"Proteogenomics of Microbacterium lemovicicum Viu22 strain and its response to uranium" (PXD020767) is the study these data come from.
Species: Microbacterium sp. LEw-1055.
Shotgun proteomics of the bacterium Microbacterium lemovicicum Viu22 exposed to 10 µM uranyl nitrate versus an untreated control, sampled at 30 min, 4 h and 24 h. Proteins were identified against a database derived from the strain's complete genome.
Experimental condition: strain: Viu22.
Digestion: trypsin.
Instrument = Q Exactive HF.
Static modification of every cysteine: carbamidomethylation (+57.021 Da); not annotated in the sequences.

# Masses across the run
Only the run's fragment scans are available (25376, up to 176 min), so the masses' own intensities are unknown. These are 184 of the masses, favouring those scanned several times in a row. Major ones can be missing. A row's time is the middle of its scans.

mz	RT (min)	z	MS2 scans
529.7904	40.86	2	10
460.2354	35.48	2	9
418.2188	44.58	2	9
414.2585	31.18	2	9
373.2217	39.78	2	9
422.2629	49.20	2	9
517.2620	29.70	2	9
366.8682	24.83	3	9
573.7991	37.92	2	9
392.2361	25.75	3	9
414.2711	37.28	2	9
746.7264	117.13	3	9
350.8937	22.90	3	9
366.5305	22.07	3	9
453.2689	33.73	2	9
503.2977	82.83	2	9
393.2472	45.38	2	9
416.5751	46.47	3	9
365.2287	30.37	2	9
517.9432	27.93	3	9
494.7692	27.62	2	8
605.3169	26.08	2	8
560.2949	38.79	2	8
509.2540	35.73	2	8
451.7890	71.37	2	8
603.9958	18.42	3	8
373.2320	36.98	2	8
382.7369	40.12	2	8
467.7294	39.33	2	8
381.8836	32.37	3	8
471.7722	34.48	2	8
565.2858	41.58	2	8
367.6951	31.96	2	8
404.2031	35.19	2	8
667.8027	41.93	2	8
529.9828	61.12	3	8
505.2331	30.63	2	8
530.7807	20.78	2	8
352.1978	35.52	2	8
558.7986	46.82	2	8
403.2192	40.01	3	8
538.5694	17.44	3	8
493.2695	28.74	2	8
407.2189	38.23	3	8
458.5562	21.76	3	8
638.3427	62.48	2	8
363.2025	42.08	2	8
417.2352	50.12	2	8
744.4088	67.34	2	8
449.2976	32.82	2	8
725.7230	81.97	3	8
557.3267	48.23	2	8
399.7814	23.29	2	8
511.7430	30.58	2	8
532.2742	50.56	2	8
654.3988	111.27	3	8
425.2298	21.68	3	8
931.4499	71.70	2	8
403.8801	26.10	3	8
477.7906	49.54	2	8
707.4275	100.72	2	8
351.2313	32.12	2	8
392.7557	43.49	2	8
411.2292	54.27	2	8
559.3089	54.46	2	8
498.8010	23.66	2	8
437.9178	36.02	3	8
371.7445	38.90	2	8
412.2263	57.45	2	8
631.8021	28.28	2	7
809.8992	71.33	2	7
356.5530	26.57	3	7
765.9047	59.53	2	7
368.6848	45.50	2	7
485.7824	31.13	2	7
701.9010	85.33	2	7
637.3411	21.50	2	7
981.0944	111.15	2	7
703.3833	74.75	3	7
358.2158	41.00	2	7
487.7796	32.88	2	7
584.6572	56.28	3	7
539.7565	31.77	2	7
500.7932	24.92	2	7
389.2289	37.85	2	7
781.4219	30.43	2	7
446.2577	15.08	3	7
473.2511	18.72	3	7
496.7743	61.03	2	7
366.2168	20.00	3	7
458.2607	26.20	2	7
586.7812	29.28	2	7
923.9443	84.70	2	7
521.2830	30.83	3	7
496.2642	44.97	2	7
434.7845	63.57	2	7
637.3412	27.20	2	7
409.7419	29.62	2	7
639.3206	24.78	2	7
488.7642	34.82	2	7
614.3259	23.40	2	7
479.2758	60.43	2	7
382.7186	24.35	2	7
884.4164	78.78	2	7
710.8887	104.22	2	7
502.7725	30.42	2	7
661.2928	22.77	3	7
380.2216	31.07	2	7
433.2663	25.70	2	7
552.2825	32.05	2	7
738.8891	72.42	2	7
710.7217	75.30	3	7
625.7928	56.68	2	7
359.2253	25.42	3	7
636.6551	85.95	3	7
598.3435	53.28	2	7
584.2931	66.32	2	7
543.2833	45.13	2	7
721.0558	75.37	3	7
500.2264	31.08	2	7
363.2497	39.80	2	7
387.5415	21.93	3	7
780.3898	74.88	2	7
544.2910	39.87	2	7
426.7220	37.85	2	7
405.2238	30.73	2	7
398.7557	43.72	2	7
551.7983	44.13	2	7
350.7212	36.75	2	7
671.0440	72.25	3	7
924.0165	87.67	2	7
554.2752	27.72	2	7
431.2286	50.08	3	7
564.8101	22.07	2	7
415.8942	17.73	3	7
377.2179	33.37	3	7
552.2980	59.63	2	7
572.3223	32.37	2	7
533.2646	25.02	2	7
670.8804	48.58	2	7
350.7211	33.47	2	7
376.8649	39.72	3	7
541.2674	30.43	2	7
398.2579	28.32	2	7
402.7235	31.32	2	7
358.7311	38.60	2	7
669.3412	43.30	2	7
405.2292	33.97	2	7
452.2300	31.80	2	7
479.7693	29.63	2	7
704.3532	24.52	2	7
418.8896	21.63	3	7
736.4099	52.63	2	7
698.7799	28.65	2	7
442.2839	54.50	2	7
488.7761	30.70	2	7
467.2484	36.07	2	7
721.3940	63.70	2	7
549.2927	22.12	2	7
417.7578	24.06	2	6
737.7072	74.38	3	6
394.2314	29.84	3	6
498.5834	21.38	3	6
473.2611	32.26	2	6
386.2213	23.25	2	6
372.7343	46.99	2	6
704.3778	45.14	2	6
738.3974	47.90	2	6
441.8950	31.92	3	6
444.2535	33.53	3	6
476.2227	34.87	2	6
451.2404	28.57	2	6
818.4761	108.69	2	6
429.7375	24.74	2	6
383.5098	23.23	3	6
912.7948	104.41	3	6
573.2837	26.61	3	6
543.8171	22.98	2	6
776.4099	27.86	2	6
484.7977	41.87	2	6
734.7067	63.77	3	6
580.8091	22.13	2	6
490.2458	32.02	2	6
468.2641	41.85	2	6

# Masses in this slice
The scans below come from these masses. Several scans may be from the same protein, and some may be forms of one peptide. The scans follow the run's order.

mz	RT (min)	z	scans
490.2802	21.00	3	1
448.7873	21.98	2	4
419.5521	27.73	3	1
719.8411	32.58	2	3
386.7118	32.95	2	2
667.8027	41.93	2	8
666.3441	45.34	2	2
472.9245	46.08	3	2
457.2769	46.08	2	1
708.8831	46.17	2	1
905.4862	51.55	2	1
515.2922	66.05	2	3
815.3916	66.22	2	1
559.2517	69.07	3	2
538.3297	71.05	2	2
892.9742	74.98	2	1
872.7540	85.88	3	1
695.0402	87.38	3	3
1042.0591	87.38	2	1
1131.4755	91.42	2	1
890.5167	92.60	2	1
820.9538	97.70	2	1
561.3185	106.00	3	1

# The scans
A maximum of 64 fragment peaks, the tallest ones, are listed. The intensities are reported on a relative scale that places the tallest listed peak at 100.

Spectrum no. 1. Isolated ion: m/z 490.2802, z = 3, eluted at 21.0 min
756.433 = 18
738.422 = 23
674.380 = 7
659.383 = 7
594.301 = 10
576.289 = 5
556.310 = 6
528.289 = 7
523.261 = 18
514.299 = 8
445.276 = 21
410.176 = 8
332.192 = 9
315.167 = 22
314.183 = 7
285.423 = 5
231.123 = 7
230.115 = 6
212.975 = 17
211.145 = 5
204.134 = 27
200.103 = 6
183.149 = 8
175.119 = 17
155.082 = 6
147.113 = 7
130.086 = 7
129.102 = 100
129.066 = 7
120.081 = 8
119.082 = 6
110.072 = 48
First choice: KAGVTGAQPSVQAVR
Est. probability: 0.90
Peak labels:
756.433 = 18 = y7
738.422 = 23 = y7-H2O
674.380 = 7 = unassigned
659.383 = 7 = y6
594.301 = 10 = unassigned
576.289 = 5 = unassigned
556.310 = 6 = unassigned
528.289 = 7 = unassigned
523.261 = 18 = unassigned
514.299 = 8 = b6
445.276 = 21 = unassigned
410.176 = 8 = unassigned
332.192 = 9 = unassigned
315.167 = 22 = unassigned
314.183 = 7 = unassigned
285.423 = 5 = unassigned
231.123 = 7 = unassigned
230.115 = 6 = unassigned
212.975 = 17 = unassigned
211.145 = 5 = unassigned
204.134 = 27 = unassigned
200.103 = 6 = unassigned
183.149 = 8 = unassigned
175.119 = 17 = y1
155.082 = 6 = unassigned
147.113 = 7 = unassigned
130.086 = 7 = unassigned
129.102 = 100 = unassigned
129.066 = 7 = unassigned
120.081 = 8 = unassigned
119.082 = 6 = unassigned
110.072 = 48 = unassigned
Probable second peptide in the scan: TGGHGIAQATQLQGK/3 at m/z 489.59, with 147.11 (y1), 204.13 (y2), 332.19 (y3), 410.18 (b5), 445.28 (y4), 523.26 (b6), 594.30 (b7), 674.38 (y6)

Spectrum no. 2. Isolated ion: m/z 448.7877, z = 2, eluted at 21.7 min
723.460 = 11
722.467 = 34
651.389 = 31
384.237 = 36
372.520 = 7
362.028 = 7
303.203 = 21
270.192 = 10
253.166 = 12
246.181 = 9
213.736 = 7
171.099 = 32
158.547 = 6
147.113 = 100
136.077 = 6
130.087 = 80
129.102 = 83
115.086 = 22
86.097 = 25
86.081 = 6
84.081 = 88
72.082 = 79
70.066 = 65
First choice: IRNPIGVK
Est. probability: 0.99
Peak labels:
723.460 = 11 = unassigned
722.467 = 34 = unassigned
651.389 = 31 = b6
384.237 = 36 = b3
372.520 = 7 = unassigned
362.028 = 7 = unassigned
303.203 = 21 = y3
270.192 = 10 = b2
253.166 = 12 = b2-NH3
246.181 = 9 = y2
213.736 = 7 = unassigned
171.099 = 32 = unassigned
158.547 = 6 = unassigned
147.113 = 100 = y1
136.077 = 6 = unassigned
130.087 = 80 = y1-NH3
129.102 = 83 = y1-H2O
115.086 = 22 = unassigned
86.097 = 25 = imm L/I
86.081 = 6 = unassigned
84.081 = 88 = imm K-NH3
72.082 = 79 = imm V
70.066 = 65 = imm P

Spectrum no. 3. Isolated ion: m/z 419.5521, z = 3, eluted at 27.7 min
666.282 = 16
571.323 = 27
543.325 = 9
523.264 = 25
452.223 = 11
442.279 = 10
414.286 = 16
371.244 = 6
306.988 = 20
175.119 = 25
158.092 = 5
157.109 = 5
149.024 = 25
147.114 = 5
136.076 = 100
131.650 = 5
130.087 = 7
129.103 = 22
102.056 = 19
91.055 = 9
First choice: RLTAEYANYR
Est. probability: 0.99
Peak labels:
666.282 = 16 = unassigned
571.323 = 27 = b5
543.325 = 9 = a5
523.264 = 25 = y4
452.223 = 11 = y3
442.279 = 10 = b4
414.286 = 16 = a4
371.244 = 6 = b3
306.988 = 20 = unassigned
175.119 = 25 = y1
158.092 = 5 = y1-NH3
157.109 = 5 = y1-H2O
149.024 = 25 = unassigned
147.114 = 5 = unassigned
136.076 = 100 = imm Y
131.650 = 5 = unassigned
130.087 = 7 = unassigned
129.103 = 22 = unassigned
102.056 = 19 = imm E
91.055 = 9 = unassigned

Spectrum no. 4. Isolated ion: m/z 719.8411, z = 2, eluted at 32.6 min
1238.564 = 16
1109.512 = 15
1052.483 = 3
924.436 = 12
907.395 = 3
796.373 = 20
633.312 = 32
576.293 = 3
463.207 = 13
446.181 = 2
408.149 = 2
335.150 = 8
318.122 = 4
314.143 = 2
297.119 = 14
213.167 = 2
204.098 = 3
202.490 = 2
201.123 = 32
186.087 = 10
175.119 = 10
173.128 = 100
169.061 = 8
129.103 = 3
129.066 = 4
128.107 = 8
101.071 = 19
First choice: TVEGQQYGIQCR
Est. probability: 0.99
Peak labels:
1238.564 = 16 = y10
1109.512 = 15 = y9
1052.483 = 3 = y8
924.436 = 12 = y7
907.395 = 3 = y7-NH3
796.373 = 20 = y6
633.312 = 32 = y5
576.293 = 3 = y4
463.207 = 13 = y3
446.181 = 2 = y3-NH3
408.149 = 2 = unassigned
335.150 = 8 = y2
318.122 = 4 = y2-NH3
314.143 = 2 = GQQ internal
297.119 = 14 = unassigned
213.167 = 2 = unassigned
204.098 = 3 = unassigned
202.490 = 2 = unassigned
201.123 = 32 = b2
186.087 = 10 = GQ internal
175.119 = 10 = y1
173.128 = 100 = a2
169.061 = 8 = unassigned
129.103 = 3 = unassigned
129.066 = 4 = unassigned
128.107 = 8 = unassigned
101.071 = 19 = imm Q

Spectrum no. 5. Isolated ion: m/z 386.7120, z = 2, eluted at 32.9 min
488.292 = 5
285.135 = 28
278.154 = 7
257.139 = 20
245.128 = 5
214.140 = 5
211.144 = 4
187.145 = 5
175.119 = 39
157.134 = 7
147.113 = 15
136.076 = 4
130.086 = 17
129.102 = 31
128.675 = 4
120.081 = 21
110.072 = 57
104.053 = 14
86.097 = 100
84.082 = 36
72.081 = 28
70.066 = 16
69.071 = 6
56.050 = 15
First choice: unknown

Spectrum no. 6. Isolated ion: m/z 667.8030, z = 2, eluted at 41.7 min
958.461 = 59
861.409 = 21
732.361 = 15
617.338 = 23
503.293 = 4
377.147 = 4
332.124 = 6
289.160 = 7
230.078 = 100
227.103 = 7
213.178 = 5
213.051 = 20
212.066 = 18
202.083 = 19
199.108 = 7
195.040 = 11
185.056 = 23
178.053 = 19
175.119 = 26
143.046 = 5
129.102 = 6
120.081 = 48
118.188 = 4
First choice: DNFPEDNTINR
Est. probability: 0.99
Peak labels:
958.461 = 59 = y8
861.409 = 21 = y7
732.361 = 15 = y6
617.338 = 23 = y5
503.293 = 4 = y4
377.147 = 4 = b3
332.124 = 6 = unassigned
289.160 = 7 = y2
230.078 = 100 = b2
227.103 = 7 = PE internal
213.178 = 5 = unassigned
213.051 = 20 = b2-NH3
212.066 = 18 = b2-H2O
202.083 = 19 = a2
199.108 = 7 = PE-CO internal
195.040 = 11 = unassigned
185.056 = 23 = unassigned
178.053 = 19 = unassigned
175.119 = 26 = y1
143.046 = 5 = unassigned
129.102 = 6 = unassigned
120.081 = 48 = imm F
118.188 = 4 = unassigned

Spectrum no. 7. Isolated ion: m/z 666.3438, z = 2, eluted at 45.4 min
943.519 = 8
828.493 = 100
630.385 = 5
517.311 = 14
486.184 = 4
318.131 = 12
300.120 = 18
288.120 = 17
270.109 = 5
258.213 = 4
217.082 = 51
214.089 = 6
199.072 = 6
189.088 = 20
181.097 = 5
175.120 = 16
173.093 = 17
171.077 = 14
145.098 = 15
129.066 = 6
First choice: TDTADPTITLQR
Est. probability: 0.99
Peak labels:
943.519 = 8 = y8
828.493 = 100 = y7
630.385 = 5 = y5
517.311 = 14 = y4
486.184 = 4 = b5-H2O
318.131 = 12 = b3
300.120 = 18 = b3-H2O
288.120 = 17 = DTA internal
270.109 = 5 = DTA-H2O internal
258.213 = 4 = unassigned
217.082 = 51 = b2
214.089 = 6 = unassigned
199.072 = 6 = b2-H2O
189.088 = 20 = a2
181.097 = 5 = unassigned
175.120 = 16 = y1
173.093 = 17 = TA internal
171.077 = 14 = unassigned
145.098 = 15 = TA-CO internal
129.066 = 6 = unassigned

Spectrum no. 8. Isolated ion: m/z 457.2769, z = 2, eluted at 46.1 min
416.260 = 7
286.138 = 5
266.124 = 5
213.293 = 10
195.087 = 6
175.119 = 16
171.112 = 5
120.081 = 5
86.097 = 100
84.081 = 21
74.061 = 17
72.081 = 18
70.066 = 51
First choice: IGDVLVAAR
Est. probability: 0.98
Peak labels:
416.260 = 7 = y4
286.138 = 5 = b3
266.124 = 5 = unassigned
213.293 = 10 = unassigned
195.087 = 6 = unassigned
175.119 = 16 = y1
171.112 = 5 = b2
120.081 = 5 = unassigned
86.097 = 100 = imm L/I
84.081 = 21 = unassigned
74.061 = 17 = unassigned
72.081 = 18 = imm V
70.066 = 51 = unassigned

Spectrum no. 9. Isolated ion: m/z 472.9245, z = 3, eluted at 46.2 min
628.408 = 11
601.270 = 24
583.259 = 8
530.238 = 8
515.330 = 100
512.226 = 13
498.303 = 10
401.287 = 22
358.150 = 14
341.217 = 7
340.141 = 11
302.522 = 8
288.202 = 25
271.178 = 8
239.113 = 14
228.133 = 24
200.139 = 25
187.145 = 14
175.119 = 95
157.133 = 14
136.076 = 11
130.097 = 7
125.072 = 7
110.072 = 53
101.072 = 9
First choice: GYHTAASTLNLIR
Est. probability: 0.50
Alternatives: GYHTAASTINLIR 0.50
Peak labels (best match):
628.408 = 11 = y5
601.270 = 24 = b6
583.259 = 8 = b6-H2O
530.238 = 8 = b5
515.330 = 100 = y4
512.226 = 13 = b5-H2O
498.303 = 10 = y4-NH3
401.287 = 22 = y3
358.150 = 14 = b3
341.217 = 7 = LNL internal
340.141 = 11 = b3-H2O
302.522 = 8 = unassigned
288.202 = 25 = y2
271.178 = 8 = y2-NH3
239.113 = 14 = HT internal
228.133 = 24 = LN internal
200.139 = 25 = LN-CO internal
187.145 = 14 = unassigned
175.119 = 95 = y1
157.133 = 14 = unassigned
136.076 = 11 = imm Y
130.097 = 7 = unassigned
125.072 = 7 = unassigned
110.072 = 53 = imm H
101.072 = 9 = unassigned

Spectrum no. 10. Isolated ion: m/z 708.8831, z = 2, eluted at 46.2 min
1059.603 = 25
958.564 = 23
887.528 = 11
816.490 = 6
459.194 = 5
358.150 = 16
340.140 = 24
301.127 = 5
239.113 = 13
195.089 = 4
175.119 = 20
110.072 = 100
First choice: GYHTAASTLNLIR
Est. probability: 0.45
Alternatives: GYHTAASTINLIR 0.45
Peak labels (best match):
1059.603 = 25 = y10
958.564 = 23 = y9
887.528 = 11 = y8
816.490 = 6 = y7
459.194 = 5 = b4
358.150 = 16 = b3
340.140 = 24 = b3-H2O
301.127 = 5 = YH internal
239.113 = 13 = HT internal
195.089 = 4 = unassigned
175.119 = 20 = y1
110.072 = 100 = imm H

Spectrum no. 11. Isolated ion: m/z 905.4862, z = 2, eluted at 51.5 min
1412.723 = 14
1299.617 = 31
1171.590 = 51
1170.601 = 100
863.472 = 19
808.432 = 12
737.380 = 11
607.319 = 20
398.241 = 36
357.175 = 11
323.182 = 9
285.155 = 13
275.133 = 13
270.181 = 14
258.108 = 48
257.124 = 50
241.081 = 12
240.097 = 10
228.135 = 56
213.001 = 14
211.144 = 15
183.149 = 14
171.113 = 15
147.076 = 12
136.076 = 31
First choice: LGVQIEPQHATYGQIR
Est. probability: 0.90
Peak labels:
1412.723 = 14 = y12
1299.617 = 31 = unassigned
1171.590 = 51 = unassigned
1170.601 = 100 = y10
863.472 = 19 = unassigned
808.432 = 12 = y7
737.380 = 11 = unassigned
607.319 = 20 = unassigned
398.241 = 36 = b4
357.175 = 11 = unassigned
323.182 = 9 = unassigned
285.155 = 13 = GVQ internal
275.133 = 13 = unassigned
270.181 = 14 = b3
258.108 = 48 = unassigned
257.124 = 50 = unassigned
241.081 = 12 = unassigned
240.097 = 10 = unassigned
228.135 = 56 = unassigned
213.001 = 14 = unassigned
211.144 = 15 = unassigned
183.149 = 14 = unassigned
171.113 = 15 = b2
147.076 = 12 = unassigned
136.076 = 31 = imm Y

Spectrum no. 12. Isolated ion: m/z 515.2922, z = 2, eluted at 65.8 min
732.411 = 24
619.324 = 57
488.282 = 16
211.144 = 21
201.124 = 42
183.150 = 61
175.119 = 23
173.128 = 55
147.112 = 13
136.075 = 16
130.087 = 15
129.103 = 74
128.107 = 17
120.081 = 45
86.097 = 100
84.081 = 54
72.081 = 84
First choice: VTPLMELAR
Est. probability: 0.99
Peak labels:
732.411 = 24 = y6
619.324 = 57 = y5
488.282 = 16 = y4
211.144 = 21 = PL internal
201.124 = 42 = b2
183.150 = 61 = PL-CO internal
175.119 = 23 = y1
173.128 = 55 = a2
147.112 = 13 = unassigned
136.075 = 16 = unassigned
130.087 = 15 = unassigned
129.103 = 74 = unassigned
128.107 = 17 = unassigned
120.081 = 45 = unassigned
86.097 = 100 = imm L/I
84.081 = 54 = unassigned
72.081 = 84 = imm V

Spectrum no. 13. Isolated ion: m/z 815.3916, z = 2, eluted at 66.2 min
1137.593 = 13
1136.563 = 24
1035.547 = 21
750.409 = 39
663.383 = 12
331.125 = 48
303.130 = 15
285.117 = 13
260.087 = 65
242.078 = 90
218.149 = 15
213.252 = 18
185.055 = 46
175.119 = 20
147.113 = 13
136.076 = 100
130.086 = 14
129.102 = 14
First choice: DSGAYTGEVSGQFLAK
Est. probability: 0.90
Peak labels:
1137.593 = 13 = unassigned
1136.563 = 24 = unassigned
1035.547 = 21 = y10
750.409 = 39 = y7
663.383 = 12 = y6
331.125 = 48 = b4
303.130 = 15 = a4
285.117 = 13 = unassigned
260.087 = 65 = b3
242.078 = 90 = b3-H2O
218.149 = 15 = y2
213.252 = 18 = unassigned
185.055 = 46 = b2-H2O
175.119 = 20 = unassigned
147.113 = 13 = y1
136.076 = 100 = imm Y
130.086 = 14 = y1-NH3
129.102 = 14 = y1-H2O

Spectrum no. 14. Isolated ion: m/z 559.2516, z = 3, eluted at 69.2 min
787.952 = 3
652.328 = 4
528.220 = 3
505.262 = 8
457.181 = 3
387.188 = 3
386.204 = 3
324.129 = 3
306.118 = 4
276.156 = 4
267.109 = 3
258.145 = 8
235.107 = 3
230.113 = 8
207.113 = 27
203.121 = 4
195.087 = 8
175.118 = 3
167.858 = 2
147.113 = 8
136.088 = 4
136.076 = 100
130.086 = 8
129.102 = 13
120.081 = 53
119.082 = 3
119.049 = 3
First choice: AYGEHGFDFFTQEK
Est. probability: 0.90
Peak labels:
787.952 = 3 = unassigned
652.328 = 4 = y5
528.220 = 3 = unassigned
505.262 = 8 = y4
457.181 = 3 = HGFD internal
387.188 = 3 = y3-NH3
386.204 = 3 = y3-H2O
324.129 = 3 = GEH internal
306.118 = 4 = GEH-H2O internal
276.156 = 4 = y2
267.109 = 3 = EH internal
258.145 = 8 = y2-H2O
235.107 = 3 = b2
230.113 = 8 = TQ internal
207.113 = 27 = a2
203.121 = 4 = unassigned
195.087 = 8 = HG internal
175.118 = 3 = unassigned
167.858 = 2 = unassigned
147.113 = 8 = y1
136.088 = 4 = unassigned
136.076 = 100 = imm Y
130.086 = 8 = y1-NH3
129.102 = 13 = y1-H2O
120.081 = 53 = imm F
119.082 = 3 = unassigned
119.049 = 3 = unassigned

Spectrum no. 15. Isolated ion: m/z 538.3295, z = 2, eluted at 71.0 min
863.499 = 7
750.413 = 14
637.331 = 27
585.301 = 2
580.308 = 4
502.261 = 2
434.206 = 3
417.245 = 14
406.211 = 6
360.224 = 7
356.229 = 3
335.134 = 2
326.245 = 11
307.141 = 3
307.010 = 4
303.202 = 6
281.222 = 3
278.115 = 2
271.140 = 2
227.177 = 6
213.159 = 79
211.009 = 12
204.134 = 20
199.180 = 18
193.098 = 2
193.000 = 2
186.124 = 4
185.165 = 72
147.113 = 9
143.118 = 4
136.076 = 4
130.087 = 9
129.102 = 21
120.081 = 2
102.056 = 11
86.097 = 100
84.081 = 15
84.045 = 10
First choice: VLLLGYGGVGK
Est. probability: 0.99
Peak labels:
863.499 = 7 = y9
750.413 = 14 = y8
637.331 = 27 = y7
585.301 = 2 = unassigned
580.308 = 4 = y6
502.261 = 2 = unassigned
434.206 = 3 = unassigned
417.245 = 14 = y5
406.211 = 6 = unassigned
360.224 = 7 = y4
356.229 = 3 = unassigned
335.134 = 2 = GYGG internal
326.245 = 11 = b3
307.141 = 3 = unassigned
307.010 = 4 = unassigned
303.202 = 6 = y3
281.222 = 3 = unassigned
278.115 = 2 = GYG internal
271.140 = 2 = GGVG internal
227.177 = 6 = LL internal
213.159 = 79 = b2
211.009 = 12 = unassigned
204.134 = 20 = y2
199.180 = 18 = LL-CO internal
193.098 = 2 = unassigned
193.000 = 2 = unassigned
186.124 = 4 = y2-H2O
185.165 = 72 = a2
147.113 = 9 = y1
143.118 = 4 = unassigned
136.076 = 4 = imm Y
130.087 = 9 = y1-NH3
129.102 = 21 = y1-H2O
120.081 = 2 = unassigned
102.056 = 11 = unassigned
86.097 = 100 = imm L/I
84.081 = 15 = imm K-NH3
84.045 = 10 = unassigned

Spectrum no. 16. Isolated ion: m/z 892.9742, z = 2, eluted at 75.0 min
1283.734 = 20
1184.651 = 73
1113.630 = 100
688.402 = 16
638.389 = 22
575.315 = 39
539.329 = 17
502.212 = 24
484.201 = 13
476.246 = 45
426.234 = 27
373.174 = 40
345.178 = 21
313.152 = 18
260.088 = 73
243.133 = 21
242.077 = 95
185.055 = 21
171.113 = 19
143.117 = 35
First choice: DSGLEVAPSQIIVTNGGK
Est. probability: 0.90
Peak labels:
1283.734 = 20 = y13
1184.651 = 73 = y12
1113.630 = 100 = y11
688.402 = 16 = y7
638.389 = 22 = PSQIIV internal
575.315 = 39 = y6
539.329 = 17 = unassigned
502.212 = 24 = b5
484.201 = 13 = b5-H2O
476.246 = 45 = y5
426.234 = 27 = PSQI internal
373.174 = 40 = b4
345.178 = 21 = a4
313.152 = 18 = PSQ internal
260.088 = 73 = b3
243.133 = 21 = LE internal
242.077 = 95 = b3-H2O
185.055 = 21 = b2-H2O
171.113 = 19 = GL internal
143.117 = 35 = GL-CO internal

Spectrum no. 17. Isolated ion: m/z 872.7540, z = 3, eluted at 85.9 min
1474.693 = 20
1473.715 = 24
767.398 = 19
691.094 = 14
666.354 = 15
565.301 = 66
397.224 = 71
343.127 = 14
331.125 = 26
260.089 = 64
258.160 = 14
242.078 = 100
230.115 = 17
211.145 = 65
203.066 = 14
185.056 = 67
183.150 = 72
First choice: DSGATPLWVTDPMHGNGITTPTGYK
Est. probability: 0.90
Peak labels:
1474.693 = 20 = unassigned
1473.715 = 24 = y14
767.398 = 19 = y7
691.094 = 14 = unassigned
666.354 = 15 = y6
565.301 = 66 = y5
397.224 = 71 = PLW internal
343.127 = 14 = unassigned
331.125 = 26 = b4
260.089 = 64 = b3
258.160 = 14 = unassigned
242.078 = 100 = b3-H2O
230.115 = 17 = GAT internal
211.145 = 65 = PL internal
203.066 = 14 = b2
185.056 = 67 = b2-H2O
183.150 = 72 = PL-CO internal

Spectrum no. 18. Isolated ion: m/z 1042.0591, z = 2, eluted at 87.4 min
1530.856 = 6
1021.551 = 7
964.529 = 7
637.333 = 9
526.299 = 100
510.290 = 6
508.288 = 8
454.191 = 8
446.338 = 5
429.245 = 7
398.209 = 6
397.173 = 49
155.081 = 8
First choice: VGPPSDPLAEVGPVIEPPQGK
Est. probability: 0.90
Peak labels:
1530.856 = 6 = y15
1021.551 = 7 = y10
964.529 = 7 = y9
637.333 = 9 = y6-H2O
526.299 = 100 = y5
510.290 = 6 = PLAEV internal
508.288 = 8 = unassigned
454.191 = 8 = unassigned
446.338 = 5 = unassigned
429.245 = 7 = y4
398.209 = 6 = unassigned
397.173 = 49 = PPSD internal
155.081 = 8 = GP internal

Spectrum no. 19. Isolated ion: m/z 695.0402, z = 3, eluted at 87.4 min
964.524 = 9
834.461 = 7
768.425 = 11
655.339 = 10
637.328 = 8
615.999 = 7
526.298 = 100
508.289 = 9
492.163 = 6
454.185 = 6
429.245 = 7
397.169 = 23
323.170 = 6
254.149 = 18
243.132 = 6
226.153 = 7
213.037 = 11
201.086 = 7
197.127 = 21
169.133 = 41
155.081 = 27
First choice: VGPPSDPLAEVGPVIEPPQGK
Est. probability: 0.90
Peak labels:
964.524 = 9 = unassigned
834.461 = 7 = unassigned
768.425 = 11 = y7
655.339 = 10 = y6
637.328 = 8 = y6-H2O
615.999 = 7 = unassigned
526.298 = 100 = y5
508.289 = 9 = unassigned
492.163 = 6 = unassigned
454.185 = 6 = unassigned
429.245 = 7 = y4
397.169 = 23 = PPSD internal
323.170 = 6 = PPQ internal
254.149 = 18 = b3
243.132 = 6 = IE internal
226.153 = 7 = a3
213.037 = 11 = unassigned
201.086 = 7 = AE internal
197.127 = 21 = PV internal
169.133 = 41 = PV-CO internal
155.081 = 27 = GP internal

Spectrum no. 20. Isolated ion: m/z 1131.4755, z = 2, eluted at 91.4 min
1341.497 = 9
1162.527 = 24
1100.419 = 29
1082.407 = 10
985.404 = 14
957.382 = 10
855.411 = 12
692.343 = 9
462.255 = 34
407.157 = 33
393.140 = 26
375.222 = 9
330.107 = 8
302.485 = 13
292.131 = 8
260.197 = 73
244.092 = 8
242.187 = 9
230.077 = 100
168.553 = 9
First choice: unidentified

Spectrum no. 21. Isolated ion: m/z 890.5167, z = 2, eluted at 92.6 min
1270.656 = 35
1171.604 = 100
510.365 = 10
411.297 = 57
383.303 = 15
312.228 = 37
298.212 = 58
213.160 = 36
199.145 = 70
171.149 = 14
First choice: VVVLVVPTNEELEIAR
Est. probability: 0.90
Peak labels:
1270.656 = 35 = y11
1171.604 = 100 = y10
510.365 = 10 = b5
411.297 = 57 = b4
383.303 = 15 = a4
312.228 = 37 = VVL internal
298.212 = 58 = b3
213.160 = 36 = VL internal
199.145 = 70 = b2
171.149 = 14 = a2

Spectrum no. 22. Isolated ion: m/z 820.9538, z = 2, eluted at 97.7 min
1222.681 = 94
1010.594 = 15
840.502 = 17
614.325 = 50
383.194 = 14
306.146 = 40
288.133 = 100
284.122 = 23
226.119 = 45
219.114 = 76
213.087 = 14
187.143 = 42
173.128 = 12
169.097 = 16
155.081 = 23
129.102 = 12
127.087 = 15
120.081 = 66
First choice: FASIPDAVLIPVEGGR
Est. probability: 0.90
Peak labels:
1222.681 = 94 = y12
1010.594 = 15 = y10
840.502 = 17 = y8
614.325 = 50 = y6
383.194 = 14 = PDAV internal
306.146 = 40 = b3
288.133 = 100 = b3-H2O
284.122 = 23 = PDA internal
226.119 = 45 = unassigned
219.114 = 76 = b2
213.087 = 14 = PD internal
187.143 = 42 = unassigned
173.128 = 12 = unassigned
169.097 = 16 = unassigned
155.081 = 23 = unassigned
129.102 = 12 = unassigned
127.087 = 15 = unassigned
120.081 = 66 = imm F

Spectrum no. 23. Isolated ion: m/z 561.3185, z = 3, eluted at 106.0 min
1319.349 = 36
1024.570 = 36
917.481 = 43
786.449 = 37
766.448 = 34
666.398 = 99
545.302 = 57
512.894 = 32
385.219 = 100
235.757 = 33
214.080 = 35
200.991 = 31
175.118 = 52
First choice: RLDPALVMGALAEAVR
Est. probability: 0.90
Peak labels:
1319.349 = 36 = unassigned
1024.570 = 36 = b10
917.481 = 43 = y9
786.449 = 37 = y8
766.448 = 34 = unassigned
666.398 = 99 = b6
545.302 = 57 = y5
512.894 = 32 = unassigned
385.219 = 100 = b3
235.757 = 33 = unassigned
214.080 = 35 = unassigned
200.991 = 31 = unassigned
175.118 = 52 = y1

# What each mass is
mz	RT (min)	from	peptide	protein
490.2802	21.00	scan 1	KAGVTGAQPSVQAVR	-
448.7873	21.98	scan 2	IRNPIGVK	3-deoxy-7-phosphoheptulonate synthase class II (A0ACD4B9R7)
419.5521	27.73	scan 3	RLTAEYANYR	-
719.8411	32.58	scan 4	TVEGQQYGIQCR	-
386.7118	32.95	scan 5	not assigned	-
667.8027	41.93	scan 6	DNFPEDNTINR	-
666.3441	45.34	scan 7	TDTADPTITLQR	-
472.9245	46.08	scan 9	GYHTAASTLNLIR (I or L uncertain)	3-deoxy-7-phosphoheptulonate synthase class II (A0ACD4B9R7)
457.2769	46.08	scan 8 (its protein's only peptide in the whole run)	IGDVLVAAR	Alkaline phosphatase family protein (A0A4Y3QKK6) (rests on one peptide)
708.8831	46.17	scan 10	GYHTAASTLNLIR (I or L uncertain)	3-deoxy-7-phosphoheptulonate synthase class II (A0ACD4B9R7)
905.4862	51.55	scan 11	LGVQIEPQHATYGQIR	-
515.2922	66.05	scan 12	VTPLMELAR	-
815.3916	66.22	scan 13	DSGAYTGEVSGQFLAK	-
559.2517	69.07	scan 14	AYGEHGFDFFTQEK	-
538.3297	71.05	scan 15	VLLLGYGGVGK	-
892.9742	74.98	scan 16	DSGLEVAPSQIIVTNGGK	-
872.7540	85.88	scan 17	DSGATPLWVTDPMHGNGITTPTGYK	a variant or close relative of 3-deoxy-7-phosphoheptulonate synthase class II (A0ACD4B9R7)
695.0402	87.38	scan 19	VGPPSDPLAEVGPVIEPPQGK	-
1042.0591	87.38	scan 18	VGPPSDPLAEVGPVIEPPQGK	-
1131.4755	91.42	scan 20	not assigned	-
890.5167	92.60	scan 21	VVVLVVPTNEELEIAR	-
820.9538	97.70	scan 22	FASIPDAVLIPVEGGR	-
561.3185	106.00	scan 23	RLDPALVMGALAEAVR	-

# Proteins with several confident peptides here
- Scans 2, 9, 10 and 17: 3 peptides of 3-deoxy-7-phosphoheptulonate synthase class II (NMQ05_07105, A0ACD4B9R7, Microbacterium maritypicum) or of its close relatives.